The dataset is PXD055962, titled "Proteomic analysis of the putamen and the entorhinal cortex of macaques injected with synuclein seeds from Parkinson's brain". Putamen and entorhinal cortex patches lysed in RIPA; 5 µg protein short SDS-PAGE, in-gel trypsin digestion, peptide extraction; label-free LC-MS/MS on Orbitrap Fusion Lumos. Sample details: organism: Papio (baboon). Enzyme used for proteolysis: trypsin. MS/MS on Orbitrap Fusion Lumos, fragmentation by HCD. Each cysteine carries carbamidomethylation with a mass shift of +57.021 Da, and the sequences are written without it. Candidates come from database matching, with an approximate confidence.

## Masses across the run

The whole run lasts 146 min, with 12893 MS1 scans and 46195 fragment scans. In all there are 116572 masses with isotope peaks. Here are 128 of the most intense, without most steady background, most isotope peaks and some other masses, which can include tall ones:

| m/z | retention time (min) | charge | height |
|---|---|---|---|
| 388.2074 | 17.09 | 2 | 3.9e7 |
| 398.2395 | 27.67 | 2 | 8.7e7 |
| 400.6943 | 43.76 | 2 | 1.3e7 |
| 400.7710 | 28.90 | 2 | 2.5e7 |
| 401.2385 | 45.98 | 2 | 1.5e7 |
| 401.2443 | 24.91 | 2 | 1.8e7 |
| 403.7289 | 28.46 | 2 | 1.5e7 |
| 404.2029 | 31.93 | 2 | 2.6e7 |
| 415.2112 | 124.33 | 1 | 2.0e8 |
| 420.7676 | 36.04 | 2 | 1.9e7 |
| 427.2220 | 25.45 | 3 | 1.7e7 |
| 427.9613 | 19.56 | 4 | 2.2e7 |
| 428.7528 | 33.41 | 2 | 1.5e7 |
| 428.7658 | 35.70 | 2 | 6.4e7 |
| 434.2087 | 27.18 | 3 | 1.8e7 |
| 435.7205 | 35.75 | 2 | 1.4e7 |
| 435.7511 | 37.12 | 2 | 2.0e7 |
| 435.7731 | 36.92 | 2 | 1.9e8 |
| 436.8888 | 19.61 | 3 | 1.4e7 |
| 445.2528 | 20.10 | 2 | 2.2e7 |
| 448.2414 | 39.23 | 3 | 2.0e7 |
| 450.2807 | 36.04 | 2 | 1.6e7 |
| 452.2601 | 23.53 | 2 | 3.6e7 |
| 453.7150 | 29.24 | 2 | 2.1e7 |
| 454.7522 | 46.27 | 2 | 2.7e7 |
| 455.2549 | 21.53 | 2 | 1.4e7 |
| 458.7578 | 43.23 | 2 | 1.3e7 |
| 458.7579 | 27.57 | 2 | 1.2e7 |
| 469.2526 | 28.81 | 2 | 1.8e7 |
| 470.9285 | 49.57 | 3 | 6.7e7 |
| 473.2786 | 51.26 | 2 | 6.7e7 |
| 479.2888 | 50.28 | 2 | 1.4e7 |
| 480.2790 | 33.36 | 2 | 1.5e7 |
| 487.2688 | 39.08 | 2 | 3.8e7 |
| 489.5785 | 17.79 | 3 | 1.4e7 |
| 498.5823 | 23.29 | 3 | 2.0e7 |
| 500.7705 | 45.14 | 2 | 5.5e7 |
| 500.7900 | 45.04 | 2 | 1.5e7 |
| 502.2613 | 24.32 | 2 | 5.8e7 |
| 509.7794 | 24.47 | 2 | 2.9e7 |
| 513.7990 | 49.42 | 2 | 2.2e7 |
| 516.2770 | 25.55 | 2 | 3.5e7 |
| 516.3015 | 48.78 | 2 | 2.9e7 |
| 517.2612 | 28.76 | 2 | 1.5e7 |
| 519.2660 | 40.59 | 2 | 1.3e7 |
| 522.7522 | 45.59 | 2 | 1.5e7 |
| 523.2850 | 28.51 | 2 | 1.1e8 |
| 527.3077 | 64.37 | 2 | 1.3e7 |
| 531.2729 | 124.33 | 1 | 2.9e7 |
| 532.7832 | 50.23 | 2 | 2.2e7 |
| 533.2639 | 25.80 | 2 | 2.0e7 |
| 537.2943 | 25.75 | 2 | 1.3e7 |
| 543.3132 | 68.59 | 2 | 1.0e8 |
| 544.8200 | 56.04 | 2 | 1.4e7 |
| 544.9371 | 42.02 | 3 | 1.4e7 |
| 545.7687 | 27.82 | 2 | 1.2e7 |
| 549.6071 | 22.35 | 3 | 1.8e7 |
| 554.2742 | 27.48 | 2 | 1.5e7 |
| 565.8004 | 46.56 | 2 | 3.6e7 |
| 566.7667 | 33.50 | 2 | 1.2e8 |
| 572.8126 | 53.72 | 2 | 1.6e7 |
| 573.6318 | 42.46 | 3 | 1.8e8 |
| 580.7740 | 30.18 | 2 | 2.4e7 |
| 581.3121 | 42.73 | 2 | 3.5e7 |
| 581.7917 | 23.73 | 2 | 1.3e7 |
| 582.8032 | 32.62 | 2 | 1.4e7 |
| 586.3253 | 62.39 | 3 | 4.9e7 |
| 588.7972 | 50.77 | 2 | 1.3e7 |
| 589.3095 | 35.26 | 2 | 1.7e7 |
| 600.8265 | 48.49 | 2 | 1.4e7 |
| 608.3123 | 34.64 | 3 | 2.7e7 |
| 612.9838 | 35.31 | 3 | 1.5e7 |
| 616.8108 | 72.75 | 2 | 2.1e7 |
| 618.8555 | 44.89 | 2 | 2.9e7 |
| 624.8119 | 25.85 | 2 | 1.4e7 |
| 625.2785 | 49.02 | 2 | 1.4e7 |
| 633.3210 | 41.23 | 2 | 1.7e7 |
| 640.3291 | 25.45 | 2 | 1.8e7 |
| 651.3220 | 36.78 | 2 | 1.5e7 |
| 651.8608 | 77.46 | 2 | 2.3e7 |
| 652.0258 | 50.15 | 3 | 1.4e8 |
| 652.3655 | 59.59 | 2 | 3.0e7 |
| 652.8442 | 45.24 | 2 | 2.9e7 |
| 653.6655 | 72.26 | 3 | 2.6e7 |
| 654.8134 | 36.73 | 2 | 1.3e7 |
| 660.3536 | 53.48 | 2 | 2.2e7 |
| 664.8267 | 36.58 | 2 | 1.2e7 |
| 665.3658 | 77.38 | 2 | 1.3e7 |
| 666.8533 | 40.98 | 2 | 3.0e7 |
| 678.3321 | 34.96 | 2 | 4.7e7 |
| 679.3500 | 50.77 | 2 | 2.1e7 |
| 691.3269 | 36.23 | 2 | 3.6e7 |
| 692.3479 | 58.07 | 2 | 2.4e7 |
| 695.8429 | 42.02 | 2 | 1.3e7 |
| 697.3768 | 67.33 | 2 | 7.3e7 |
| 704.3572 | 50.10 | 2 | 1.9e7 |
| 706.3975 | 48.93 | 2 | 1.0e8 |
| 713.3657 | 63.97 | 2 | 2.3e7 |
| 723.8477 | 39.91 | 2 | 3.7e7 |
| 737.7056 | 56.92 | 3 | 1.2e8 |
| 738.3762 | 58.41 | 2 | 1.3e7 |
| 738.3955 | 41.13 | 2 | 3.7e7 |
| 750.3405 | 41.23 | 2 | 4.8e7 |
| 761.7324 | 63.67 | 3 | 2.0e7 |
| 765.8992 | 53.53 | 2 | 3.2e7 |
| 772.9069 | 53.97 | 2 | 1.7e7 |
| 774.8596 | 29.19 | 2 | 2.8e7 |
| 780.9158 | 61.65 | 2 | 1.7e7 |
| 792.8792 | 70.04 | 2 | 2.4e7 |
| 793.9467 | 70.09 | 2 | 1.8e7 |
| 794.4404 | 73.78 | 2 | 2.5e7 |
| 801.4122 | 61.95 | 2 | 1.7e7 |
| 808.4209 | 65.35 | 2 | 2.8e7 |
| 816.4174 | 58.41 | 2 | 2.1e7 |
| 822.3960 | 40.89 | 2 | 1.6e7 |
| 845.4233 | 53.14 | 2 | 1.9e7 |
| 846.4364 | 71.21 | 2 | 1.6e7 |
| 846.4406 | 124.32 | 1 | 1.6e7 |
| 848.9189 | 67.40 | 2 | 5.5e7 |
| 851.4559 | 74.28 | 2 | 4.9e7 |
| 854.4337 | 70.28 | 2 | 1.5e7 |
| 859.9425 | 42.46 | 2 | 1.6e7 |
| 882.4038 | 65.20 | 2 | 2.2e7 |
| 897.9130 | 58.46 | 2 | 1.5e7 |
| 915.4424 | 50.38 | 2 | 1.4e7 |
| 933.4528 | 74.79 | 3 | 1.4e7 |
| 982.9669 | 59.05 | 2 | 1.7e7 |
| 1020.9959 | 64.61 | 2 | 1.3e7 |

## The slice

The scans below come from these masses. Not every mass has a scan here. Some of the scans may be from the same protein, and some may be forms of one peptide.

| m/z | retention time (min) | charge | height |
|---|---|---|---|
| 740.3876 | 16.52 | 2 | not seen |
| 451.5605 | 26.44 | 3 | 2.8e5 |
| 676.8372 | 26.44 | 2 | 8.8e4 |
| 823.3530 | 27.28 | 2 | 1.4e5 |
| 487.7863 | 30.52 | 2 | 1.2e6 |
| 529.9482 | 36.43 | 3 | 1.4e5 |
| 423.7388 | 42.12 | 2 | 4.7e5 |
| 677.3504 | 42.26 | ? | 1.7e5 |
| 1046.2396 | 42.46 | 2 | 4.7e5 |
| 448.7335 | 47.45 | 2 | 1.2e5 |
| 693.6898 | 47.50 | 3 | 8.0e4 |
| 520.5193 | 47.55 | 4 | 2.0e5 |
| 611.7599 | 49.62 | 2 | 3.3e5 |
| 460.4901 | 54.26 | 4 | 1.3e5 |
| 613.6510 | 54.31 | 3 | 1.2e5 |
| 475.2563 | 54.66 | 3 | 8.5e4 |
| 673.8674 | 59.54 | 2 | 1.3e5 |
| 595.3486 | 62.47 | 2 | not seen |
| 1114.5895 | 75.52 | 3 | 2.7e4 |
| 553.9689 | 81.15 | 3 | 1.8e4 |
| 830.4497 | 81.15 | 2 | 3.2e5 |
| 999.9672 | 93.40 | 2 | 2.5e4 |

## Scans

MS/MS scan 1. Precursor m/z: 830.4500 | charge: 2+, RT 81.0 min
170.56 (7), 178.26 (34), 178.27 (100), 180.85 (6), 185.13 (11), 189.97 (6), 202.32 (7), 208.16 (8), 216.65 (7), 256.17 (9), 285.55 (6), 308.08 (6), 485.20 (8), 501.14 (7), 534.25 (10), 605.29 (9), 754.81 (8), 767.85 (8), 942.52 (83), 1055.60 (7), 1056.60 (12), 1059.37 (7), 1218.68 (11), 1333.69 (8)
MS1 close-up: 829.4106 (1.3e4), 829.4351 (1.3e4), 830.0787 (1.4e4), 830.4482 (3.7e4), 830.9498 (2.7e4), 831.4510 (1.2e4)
Best candidate: IAAADYIPTVEDILR, high, 90%
Peak assignments:
- 942.52: y8
- 1055.60: y9
- 1218.68: y10
- 1333.69: y11
- 185.13: b2
- 256.17: b3
- 605.29: b6

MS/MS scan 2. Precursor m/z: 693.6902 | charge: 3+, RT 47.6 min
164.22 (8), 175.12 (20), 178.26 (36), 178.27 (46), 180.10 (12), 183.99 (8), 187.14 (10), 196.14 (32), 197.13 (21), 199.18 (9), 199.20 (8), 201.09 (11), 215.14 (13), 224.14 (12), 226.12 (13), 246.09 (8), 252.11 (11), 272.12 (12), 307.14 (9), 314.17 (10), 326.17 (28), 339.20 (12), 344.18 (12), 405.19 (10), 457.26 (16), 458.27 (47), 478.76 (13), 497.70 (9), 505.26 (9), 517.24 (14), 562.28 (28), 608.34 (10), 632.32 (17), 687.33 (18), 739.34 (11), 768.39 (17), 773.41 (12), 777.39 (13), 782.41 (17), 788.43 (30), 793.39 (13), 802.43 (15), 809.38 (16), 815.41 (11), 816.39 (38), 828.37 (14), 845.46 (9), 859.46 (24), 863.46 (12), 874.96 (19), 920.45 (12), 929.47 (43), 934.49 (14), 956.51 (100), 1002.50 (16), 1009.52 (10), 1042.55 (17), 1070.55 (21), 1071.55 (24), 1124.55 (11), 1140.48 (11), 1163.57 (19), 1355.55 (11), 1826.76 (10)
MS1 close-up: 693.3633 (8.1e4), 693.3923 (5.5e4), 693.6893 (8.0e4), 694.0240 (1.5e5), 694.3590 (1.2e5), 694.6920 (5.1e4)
Best candidate: SDKWIEIHNPATNEVIGR, high, 90%
Peak assignments:
- 175.12: y1
- 788.43: y7
- 859.46: y8
- 956.51: y9
- 478.76: y9 2+
- 1070.55: y10
- 874.96: y15 2+
- 517.24: b4
- 1009.52: b8
- 505.26: b8 2+
- 562.28: b9 2+
- 773.41: y14-NH3 2+
- 809.38: b14-H2O 2+
- 1071.55: y10 isotope

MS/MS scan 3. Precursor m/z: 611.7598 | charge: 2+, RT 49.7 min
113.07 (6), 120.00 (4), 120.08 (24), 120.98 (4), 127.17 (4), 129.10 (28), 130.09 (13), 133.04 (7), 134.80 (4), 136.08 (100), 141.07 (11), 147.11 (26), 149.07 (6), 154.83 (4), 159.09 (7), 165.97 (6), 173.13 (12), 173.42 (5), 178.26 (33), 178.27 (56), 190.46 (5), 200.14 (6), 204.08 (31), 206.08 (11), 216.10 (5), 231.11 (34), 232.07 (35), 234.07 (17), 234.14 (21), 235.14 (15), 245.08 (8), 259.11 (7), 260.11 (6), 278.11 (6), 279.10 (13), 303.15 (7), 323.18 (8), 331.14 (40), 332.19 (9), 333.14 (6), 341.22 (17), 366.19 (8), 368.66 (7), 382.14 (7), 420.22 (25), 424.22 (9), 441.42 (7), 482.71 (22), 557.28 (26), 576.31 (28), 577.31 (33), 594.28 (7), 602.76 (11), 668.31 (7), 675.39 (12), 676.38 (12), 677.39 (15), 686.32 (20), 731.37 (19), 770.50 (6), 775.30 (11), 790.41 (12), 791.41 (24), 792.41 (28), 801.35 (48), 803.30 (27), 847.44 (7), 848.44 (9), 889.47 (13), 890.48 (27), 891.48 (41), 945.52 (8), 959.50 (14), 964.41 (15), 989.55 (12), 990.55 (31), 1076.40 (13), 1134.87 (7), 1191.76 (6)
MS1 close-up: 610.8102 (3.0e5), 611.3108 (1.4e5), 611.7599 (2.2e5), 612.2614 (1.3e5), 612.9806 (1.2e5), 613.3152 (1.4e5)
Best candidate: [Gln->pyro-Glu]-QFYDEHWSK, very high, 99%
Peak assignments:
- 147.11: y1
- 234.14: y2
- 420.22: y3
- 557.28: y4
- 686.32: y5
- 801.35: y6
- 964.41: y7
- 482.71: y7 2+
- 259.11: b2
- 803.30: b6
- 1076.40: b8
- 129.10: y1-H2O
- 130.09: y1-NH3
- 668.31: y5-H2O
- 231.11: a2
- 775.30: a6
- 602.76: p-H2O 2+
- 382.14: int(DEH)
- 120.08: F immonium
- 136.08: Y immonium
- 159.09: W immonium
Further peaks fit a co-eluting peptide: CAVVDVPFGGAK, 2+, precursor 610.31. Ions: b2 232.07, b3 331.14, y4 332.19, y6 576.31, y8 790.41, y9 889.47

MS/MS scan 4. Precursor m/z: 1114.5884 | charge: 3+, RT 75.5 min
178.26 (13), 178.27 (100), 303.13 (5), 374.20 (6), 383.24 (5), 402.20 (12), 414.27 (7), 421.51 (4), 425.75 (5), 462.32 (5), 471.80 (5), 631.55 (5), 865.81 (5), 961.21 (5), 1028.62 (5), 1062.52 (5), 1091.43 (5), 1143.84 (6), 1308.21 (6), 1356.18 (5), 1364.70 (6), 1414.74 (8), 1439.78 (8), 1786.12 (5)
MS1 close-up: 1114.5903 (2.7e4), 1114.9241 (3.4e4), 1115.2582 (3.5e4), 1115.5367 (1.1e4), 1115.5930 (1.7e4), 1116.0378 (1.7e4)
Best candidate: STNVIVDSGGFDELGGLLKPTVASQNQSLPVAK, low, 60%
Peak assignments:
- 414.27: y4
- 1439.78: y14
- 303.13: b3
- 402.20: b4
- 1364.70: b27 2+
- 1356.18: b27-NH3 2+
- 374.20: a4

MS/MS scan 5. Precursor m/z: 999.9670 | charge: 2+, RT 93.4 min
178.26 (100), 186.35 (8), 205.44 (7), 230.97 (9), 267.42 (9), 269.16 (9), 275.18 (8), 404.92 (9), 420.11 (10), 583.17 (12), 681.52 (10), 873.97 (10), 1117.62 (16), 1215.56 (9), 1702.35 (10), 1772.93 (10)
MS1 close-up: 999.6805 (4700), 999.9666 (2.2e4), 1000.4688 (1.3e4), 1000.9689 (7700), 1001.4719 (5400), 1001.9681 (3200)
Best candidate: [Acetyl]-M[Oxidation]DDYADLSNTELTALLR, low, 60%
Peak assignments:
- 1117.62: y10
- 420.11: b3
- 583.17: b4

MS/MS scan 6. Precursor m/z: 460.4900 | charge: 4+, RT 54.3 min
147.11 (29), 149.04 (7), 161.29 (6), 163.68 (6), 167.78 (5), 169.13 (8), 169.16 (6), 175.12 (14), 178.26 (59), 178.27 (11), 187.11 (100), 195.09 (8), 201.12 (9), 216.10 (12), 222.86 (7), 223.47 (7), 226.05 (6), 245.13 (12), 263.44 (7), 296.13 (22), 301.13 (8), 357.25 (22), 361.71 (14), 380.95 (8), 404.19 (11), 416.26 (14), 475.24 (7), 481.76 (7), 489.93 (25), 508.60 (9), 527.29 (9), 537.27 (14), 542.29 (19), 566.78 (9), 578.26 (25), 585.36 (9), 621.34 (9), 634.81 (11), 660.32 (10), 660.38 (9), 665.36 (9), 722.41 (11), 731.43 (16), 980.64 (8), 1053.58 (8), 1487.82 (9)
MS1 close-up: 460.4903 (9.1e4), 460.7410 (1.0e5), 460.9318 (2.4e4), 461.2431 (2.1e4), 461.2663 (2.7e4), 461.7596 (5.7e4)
Best candidate: DVTGHYISPFHDIPLK, very high, 99%
Peak assignments:
- 147.11: y1
- 357.25: y3
- 585.36: y5
- 722.41: y6
- 361.71: y6 2+
- 1053.58: y9
- 527.29: y9 2+
- 665.36: y11 2+
- 508.60: y13 3+
- 542.29: y14 3+
- 187.11: a2
- 296.13: int(TGH)

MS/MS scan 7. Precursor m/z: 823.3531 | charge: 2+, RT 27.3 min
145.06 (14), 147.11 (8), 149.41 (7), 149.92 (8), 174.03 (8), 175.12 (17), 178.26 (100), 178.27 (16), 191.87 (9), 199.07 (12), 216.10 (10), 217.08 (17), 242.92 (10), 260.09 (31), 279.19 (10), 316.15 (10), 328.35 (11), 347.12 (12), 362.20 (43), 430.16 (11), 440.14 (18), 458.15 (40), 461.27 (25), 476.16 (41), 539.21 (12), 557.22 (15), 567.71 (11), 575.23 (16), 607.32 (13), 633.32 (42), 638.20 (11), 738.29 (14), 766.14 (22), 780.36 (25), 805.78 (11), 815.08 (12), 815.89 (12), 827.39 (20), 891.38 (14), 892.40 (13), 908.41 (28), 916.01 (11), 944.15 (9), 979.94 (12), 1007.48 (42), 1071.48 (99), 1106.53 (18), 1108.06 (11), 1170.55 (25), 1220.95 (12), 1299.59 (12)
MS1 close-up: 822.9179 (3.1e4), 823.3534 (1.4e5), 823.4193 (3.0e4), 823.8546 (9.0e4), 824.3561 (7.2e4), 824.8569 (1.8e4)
Best candidate: SGDSEVYQM[Oxidation]GDVSQK, very high, 99%
Peak assignments:
- 147.11: y1
- 362.20: y3
- 461.27: y4
- 633.32: y6
- 780.36: y7
- 908.41: y8
- 1071.48: y9
- 1170.55: y10
- 1299.59: y11
- 145.06: b2
- 260.09: b3
- 347.12: b4
- 476.16: b5
- 575.23: b6
- 738.29: b7
- 891.38: y8-NH3
- 1007.48: y9-CH4SO
- 458.15: b5-H2O
- 557.22: b6-H2O
- 199.07: int(SE-H2O)
- 216.10: int(SQ)
- 217.08: int(SE)
- 316.15: int(SEV)

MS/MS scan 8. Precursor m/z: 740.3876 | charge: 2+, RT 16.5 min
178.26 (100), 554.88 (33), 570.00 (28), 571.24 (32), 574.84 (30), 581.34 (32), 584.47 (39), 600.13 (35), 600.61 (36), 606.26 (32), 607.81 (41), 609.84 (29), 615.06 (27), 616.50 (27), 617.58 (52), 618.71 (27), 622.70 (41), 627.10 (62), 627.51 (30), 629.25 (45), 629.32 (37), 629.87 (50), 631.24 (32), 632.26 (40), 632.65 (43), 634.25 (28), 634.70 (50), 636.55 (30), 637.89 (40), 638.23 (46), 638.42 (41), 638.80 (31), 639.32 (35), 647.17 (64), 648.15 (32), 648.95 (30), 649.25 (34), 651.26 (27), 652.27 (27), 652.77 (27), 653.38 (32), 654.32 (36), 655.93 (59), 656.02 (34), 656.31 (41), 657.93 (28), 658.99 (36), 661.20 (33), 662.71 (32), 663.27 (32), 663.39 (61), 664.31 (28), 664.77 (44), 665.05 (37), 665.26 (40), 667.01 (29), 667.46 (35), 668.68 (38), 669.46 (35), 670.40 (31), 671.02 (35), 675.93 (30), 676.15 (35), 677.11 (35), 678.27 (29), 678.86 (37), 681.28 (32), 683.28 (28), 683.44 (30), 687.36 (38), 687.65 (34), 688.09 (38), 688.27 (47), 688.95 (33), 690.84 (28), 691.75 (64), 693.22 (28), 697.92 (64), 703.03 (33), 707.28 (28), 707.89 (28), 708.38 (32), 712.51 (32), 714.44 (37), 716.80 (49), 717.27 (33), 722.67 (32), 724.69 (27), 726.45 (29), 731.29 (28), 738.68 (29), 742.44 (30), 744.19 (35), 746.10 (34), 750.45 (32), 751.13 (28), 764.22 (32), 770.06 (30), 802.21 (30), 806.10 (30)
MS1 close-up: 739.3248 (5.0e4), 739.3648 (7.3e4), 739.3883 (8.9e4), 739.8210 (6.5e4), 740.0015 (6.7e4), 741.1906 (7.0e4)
Best candidate: no reliable match

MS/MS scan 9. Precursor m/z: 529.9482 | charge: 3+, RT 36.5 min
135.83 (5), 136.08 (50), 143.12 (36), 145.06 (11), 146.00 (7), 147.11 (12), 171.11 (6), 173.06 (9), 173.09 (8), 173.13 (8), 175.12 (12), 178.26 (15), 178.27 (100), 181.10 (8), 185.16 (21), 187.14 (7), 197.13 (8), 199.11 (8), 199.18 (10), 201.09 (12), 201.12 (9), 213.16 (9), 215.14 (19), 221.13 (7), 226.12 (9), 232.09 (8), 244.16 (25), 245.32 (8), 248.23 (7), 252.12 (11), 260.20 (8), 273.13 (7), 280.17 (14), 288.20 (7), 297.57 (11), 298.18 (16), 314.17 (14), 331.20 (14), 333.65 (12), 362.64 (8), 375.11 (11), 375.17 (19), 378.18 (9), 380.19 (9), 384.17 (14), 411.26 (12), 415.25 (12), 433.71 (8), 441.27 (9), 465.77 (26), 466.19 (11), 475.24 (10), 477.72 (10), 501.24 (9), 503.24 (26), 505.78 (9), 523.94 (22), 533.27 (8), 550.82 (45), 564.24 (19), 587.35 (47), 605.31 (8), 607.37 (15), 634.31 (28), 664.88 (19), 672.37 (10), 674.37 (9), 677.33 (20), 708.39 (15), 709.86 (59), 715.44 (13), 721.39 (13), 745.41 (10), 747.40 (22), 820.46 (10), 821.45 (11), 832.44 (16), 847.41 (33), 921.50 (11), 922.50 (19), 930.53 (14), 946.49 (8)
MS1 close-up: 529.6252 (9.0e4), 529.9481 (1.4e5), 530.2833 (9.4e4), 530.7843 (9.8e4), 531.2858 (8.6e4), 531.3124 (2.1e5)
Best candidate: N[Deamidated]GSDLGISQKPTTIR, very high, 98%
Peak assignments:
- 175.12: y1
- 288.20: y2
- 587.35: y5
- 715.44: y6
- 930.53: y8
- 465.77: y8 2+
- 550.82: y10 2+
- 607.37: y11 2+
- 664.88: y12 2+
- 708.39: y13 2+
- 173.06: b2
- 375.11: b4
- 145.06: a2
- 232.09: a3

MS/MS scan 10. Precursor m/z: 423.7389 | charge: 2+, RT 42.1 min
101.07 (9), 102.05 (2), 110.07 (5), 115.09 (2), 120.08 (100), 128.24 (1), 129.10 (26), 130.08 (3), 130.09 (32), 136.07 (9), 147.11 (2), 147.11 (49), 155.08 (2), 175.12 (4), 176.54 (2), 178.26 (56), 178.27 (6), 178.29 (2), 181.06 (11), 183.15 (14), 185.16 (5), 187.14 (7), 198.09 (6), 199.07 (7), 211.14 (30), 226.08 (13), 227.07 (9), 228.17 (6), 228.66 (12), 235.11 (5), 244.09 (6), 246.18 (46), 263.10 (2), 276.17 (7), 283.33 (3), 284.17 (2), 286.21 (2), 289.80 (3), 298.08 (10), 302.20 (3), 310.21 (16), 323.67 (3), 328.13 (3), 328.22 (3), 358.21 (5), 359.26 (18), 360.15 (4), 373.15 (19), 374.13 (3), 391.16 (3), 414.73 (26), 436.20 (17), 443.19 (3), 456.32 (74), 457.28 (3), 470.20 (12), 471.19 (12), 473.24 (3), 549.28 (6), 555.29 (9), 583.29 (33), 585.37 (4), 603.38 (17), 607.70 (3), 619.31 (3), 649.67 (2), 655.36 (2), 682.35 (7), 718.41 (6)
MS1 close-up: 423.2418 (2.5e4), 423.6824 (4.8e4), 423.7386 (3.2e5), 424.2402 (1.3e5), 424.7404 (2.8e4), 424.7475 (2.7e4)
Best candidate: QDFPLVK, very high, 99%
Peak assignments:
- 147.11: y1
- 246.18: y2
- 359.26: y3
- 456.32: y4
- 228.66: y4 2+
- 603.38: y5
- 302.20: y5 2+
- 718.41: y6
- 244.09: b2
- 391.16: b3
- 129.10: y1-H2O
- 130.09: y1-NH3
- 228.17: y2-H2O
- 226.08: b2-H2O
- 227.07: b2-NH3
- 373.15: b3-H2O
- 374.13: b3-NH3
- 470.20: b4-H2O
- 471.19: b4-NH3
- 583.29: b5-H2O
- 682.35: b6-H2O
- 101.07: a1
- 414.73: p-H2O 2+
- 183.15: int(PL-CO)
- 211.14: int(PL)
- 235.11: int(DF-CO)
- 263.10: int(DF)
- 310.21: int(PLV)
- 358.21: int(FPL)
- 360.15: int(DFP)
- 457.28: int(FPLV)
- 473.24: int(DFPL)
- 120.08: F immonium

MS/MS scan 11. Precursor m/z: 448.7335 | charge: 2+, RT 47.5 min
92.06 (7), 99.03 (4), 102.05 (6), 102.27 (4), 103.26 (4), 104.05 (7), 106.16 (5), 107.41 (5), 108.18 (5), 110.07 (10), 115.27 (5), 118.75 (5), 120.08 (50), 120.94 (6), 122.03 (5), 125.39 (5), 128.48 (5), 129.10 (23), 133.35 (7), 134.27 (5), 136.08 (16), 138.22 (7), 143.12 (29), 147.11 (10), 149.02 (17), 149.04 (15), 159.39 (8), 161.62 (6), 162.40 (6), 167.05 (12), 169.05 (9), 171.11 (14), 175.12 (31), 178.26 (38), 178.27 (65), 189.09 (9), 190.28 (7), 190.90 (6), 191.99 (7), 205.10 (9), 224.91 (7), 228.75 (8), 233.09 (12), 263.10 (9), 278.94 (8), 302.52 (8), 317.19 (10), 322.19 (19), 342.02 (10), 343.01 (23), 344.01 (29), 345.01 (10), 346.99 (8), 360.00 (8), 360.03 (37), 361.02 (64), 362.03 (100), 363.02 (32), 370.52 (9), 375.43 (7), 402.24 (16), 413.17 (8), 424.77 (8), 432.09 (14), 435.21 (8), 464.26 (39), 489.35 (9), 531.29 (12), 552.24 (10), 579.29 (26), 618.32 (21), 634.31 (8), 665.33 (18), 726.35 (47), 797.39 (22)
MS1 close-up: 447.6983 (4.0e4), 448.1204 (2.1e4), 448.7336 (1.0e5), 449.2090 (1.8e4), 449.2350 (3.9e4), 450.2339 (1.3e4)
Best candidate: VAFDFAAR, very high, 99%
Peak assignments:
- 175.12: y1
- 317.19: y3
- 464.26: y4
- 579.29: y5
- 726.35: y6
- 797.39: y7
- 171.11: b2
- 143.12: a2
- 120.08: F immonium

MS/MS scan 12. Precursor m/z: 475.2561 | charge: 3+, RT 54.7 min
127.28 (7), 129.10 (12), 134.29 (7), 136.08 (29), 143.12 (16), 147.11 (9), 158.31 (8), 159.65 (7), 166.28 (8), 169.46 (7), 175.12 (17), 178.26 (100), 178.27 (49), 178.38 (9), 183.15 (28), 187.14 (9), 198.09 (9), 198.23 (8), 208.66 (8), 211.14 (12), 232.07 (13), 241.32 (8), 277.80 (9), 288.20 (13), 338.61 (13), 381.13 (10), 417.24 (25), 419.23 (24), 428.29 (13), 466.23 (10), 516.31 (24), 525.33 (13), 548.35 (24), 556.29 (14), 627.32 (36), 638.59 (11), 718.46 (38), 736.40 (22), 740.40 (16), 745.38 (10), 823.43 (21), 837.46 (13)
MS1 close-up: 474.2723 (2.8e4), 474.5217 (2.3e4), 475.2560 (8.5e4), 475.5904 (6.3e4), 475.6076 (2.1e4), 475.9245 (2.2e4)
Best candidate: KDFPLSGYVELR, very high, 99%
Peak assignments:
- 175.12: y1
- 288.20: y2
- 417.24: y3
- 516.31: y4
- 736.40: y6
- 823.43: y7
- 745.38: b7
- 136.08: Y immonium

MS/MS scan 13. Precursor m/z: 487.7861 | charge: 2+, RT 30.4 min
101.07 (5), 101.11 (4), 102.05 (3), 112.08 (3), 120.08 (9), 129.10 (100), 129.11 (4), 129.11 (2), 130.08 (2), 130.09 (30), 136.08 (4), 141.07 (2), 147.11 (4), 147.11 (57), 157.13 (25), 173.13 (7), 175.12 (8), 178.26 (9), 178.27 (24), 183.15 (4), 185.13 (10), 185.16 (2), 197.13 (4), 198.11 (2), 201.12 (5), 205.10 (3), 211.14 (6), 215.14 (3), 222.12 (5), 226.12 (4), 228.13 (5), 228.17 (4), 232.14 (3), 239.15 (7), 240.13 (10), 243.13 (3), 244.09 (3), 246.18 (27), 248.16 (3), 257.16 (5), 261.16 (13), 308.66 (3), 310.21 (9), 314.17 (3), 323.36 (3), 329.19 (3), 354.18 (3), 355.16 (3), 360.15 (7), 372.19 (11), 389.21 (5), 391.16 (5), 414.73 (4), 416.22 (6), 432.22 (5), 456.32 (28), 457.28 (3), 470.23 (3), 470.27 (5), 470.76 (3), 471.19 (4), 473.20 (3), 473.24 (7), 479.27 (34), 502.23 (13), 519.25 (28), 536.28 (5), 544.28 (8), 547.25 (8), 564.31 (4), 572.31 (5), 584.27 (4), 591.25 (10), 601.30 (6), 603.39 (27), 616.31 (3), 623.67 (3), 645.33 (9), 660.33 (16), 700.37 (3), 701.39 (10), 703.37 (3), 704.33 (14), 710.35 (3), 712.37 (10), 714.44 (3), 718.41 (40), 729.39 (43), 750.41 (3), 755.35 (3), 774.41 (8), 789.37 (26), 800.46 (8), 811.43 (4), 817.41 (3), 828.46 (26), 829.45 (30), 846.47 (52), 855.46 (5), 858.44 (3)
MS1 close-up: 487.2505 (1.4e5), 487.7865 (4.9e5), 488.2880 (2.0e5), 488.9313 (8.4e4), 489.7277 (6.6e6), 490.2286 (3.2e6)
Compared with scan 10, the neutral mass is about 128.09 Da heavier. Recurring here: scan 10's y1, y2, y4, y5 and y6. Shifted by that mass: that scan's b2 to 372.19 (b3 here), b3 to 519.25 (b4 here).
Best candidate: KQDFPLVK, very high, 99%
Peak assignments:
- 147.11: y1
- 246.18: y2
- 456.32: y4
- 603.39: y5
- 718.41: y6
- 846.47: y7
- 257.16: b2
- 372.19: b3
- 519.25: b4
- 616.31: b5
- 308.66: b5 2+
- 729.39: b6
- 828.46: b7
- 414.73: b7 2+
- 129.10: y1-H2O
- 130.09: y1-NH3
- 228.17: y2-H2O
- 829.45: y7-NH3
- 239.15: b2-H2O
- 240.13: b2-NH3
- 354.18: b3-H2O
- 355.16: b3-NH3
- 502.23: b4-NH3
- 712.37: b6-NH3
- 811.43: b7-NH3
- 101.11: a1
- 701.39: a6
- 800.46: a7
- 479.27: p-NH3 2+
- 183.15: int(PL-CO)
- 211.14: int(PL)
- 244.09: int(QD)
- 310.21: int(PLV)
- 360.15: int(DFP)
- 391.16: int(QDF)
- 457.28: int(FPLV)
- 473.24: int(DFPL)
- 101.07: Q immonium
- 120.08: F immonium

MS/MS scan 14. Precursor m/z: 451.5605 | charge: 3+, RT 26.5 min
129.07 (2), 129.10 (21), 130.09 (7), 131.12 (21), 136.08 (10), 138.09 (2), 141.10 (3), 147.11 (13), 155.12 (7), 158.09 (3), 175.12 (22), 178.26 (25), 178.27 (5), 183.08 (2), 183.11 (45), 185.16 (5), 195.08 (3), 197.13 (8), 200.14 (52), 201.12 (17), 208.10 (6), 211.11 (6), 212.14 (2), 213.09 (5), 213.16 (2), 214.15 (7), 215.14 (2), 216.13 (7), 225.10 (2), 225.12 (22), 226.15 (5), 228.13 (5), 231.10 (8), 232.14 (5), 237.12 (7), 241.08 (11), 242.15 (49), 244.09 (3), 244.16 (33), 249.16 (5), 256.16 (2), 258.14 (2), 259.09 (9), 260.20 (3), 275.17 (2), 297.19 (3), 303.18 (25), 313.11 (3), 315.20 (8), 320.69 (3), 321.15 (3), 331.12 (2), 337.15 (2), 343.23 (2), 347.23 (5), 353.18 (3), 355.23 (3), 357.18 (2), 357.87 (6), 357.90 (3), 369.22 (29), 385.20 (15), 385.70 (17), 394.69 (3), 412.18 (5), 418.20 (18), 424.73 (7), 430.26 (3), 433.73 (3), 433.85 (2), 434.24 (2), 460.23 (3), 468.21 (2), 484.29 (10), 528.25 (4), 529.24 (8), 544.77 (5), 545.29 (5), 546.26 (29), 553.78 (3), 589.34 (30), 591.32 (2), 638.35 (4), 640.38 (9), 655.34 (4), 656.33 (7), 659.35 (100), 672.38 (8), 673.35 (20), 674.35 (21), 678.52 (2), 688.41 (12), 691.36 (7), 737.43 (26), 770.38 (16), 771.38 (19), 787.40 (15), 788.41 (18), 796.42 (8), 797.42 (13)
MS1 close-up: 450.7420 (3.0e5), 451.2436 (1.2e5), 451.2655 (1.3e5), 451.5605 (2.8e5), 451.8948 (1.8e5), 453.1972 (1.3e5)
Best candidate: EVEEEPGVHSLK, high, 90%
Peak assignments:
- 147.11: y1
- 260.20: y2
- 347.23: y3
- 484.29: y4
- 640.38: y6
- 320.69: y6 2+
- 737.43: y7
- 369.22: y7 2+
- 129.10: y1-H2O
- 130.09: y1-NH3
- 424.73: y8-H2O 2+
- 553.78: y10-H2O 2+
- 211.11: b2-H2O
- 201.12: a2
Further peaks fit a co-eluting peptide: IQLQDAGR, 2+, precursor 450.75. Ions: y1 175.12, y2 232.14, b2 242.15, y3 303.18, b3 355.23, y4 418.20, y5 546.26, y6 659.35, y7 787.40

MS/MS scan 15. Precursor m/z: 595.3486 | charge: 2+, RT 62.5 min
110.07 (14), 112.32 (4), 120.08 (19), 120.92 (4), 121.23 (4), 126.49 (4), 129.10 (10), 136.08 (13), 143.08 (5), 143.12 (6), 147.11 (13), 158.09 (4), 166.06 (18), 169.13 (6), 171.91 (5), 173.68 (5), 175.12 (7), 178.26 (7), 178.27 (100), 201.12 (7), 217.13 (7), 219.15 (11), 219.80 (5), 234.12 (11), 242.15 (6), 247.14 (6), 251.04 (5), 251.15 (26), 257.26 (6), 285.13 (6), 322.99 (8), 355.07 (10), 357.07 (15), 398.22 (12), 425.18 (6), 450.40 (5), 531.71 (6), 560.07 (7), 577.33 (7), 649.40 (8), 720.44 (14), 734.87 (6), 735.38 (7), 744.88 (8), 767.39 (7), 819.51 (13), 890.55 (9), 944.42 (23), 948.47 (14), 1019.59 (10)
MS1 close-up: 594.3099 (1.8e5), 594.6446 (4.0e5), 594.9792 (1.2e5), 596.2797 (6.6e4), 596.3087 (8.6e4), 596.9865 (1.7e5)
Best candidate: VAEAVATFLIR, very high, 99%
Peak assignments:
- 175.12: y1
- 649.40: y5
- 720.44: y6
- 819.51: y7
- 890.55: y8
- 1019.59: y9
- 158.09: y1-NH3
- 143.12: a2
- 120.08: F immonium

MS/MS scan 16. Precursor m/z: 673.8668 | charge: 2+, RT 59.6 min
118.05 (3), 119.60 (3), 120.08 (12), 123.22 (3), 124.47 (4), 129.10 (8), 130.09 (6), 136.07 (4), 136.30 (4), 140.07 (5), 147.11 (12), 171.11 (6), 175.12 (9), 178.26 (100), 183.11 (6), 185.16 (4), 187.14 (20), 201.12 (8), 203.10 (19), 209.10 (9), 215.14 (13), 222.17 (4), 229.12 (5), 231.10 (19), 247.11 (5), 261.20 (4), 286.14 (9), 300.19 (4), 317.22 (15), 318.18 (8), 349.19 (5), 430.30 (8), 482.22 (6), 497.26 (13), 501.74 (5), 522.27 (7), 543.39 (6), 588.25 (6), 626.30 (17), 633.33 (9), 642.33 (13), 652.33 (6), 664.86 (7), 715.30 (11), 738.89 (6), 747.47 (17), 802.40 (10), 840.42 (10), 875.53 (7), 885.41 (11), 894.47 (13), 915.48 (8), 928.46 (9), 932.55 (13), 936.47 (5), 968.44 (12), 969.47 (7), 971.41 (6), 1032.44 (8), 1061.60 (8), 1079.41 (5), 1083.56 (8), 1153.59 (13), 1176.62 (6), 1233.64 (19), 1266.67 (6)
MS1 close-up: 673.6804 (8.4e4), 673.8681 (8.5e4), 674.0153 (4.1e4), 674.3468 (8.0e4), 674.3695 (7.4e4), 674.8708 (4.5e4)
Best candidate: IGDEGQGFLIAVK, very high, 99%
Peak assignments:
- 147.11: y1
- 317.22: y3
- 430.30: y4
- 543.39: y5
- 747.47: y7
- 875.53: y8
- 932.55: y9
- 1061.60: y10
- 1176.62: y11
- 1233.64: y12
- 171.11: b2
- 286.14: b3
- 129.10: y1-H2O
- 130.09: y1-NH3
- 300.19: y3-NH3
- 664.86: p-H2O 2+
- 318.18: int(GFL)
- 120.08: F immonium

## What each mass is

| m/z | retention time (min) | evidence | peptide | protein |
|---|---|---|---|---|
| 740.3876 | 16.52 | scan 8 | unknown | - |
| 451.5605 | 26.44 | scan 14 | EVEEEPGVHSLK | HYOU1 |
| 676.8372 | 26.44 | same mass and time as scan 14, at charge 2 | EVEEEPGVHSLK | HYOU1 |
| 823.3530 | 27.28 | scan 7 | SGDSEVYQM[Oxidation]GDVSQK | SSBP1 |
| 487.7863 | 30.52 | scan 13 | KQDFPLVK | ATPase H+ transporting V1 subunit E1 (A0A2I3MJP8) |
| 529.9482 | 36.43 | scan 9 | N[Deamidated]GSDLGISQKPTTIR | RTN3 |
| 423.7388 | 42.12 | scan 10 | QDFPLVK | ATPase H+ transporting V1 subunit E1 (A0A2I3MJP8) |
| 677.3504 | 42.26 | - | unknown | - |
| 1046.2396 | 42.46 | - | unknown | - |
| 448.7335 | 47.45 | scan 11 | VAFDFAAR | ACAD8 |
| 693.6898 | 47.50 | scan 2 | SDKWIEIHNPATNEVIGR | ALDH6A1 |
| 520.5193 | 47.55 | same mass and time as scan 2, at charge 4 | SDKWIEIHNPATNEVIGR | ALDH6A1 |
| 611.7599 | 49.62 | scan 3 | [Gln->pyro-Glu]-QFYDEHWSK | DYNC1I1 |
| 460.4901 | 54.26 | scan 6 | DVTGHYISPFHDIPLK | PPA2 |
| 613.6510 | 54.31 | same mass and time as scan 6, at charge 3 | DVTGHYISPFHDIPLK | PPA2 |
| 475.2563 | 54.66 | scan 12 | KDFPLSGYVELR | NDUFS3 |
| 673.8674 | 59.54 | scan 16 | IGDEGQGFLIAVK | ACAD8 |
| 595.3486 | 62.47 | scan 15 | VAEAVATFLIR | PPME1 |
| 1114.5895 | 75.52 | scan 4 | STNVIVDSGGFDELGGLLKPTVASQNQSLPVAK (uncertain) | PICALM, if the peptide is right |
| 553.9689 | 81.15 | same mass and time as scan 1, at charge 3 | IAAADYIPTVEDILR | GNAZ |
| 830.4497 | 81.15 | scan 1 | IAAADYIPTVEDILR | GNAZ |
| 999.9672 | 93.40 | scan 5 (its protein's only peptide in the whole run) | [Acetyl]-M[Oxidation]DDYADLSNTELTALLR (uncertain) | EMD, if the peptide is right (rests on one peptide) |

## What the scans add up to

- Scans 10 and 13: 2 peptides of ATPase H+ transporting V1 subunit E1 (A0A2I3MJP8, Papio anubis). These scans cover residues 138-145 of its 226 residues.
- Scans 11 and 16: 2 peptides of Isobutyryl-CoA dehydrogenase, mitochondrial (ACAD8, A0A096ML57, Papio anubis). These scans cover residues 51-58 and 259-271 of its 415 residues.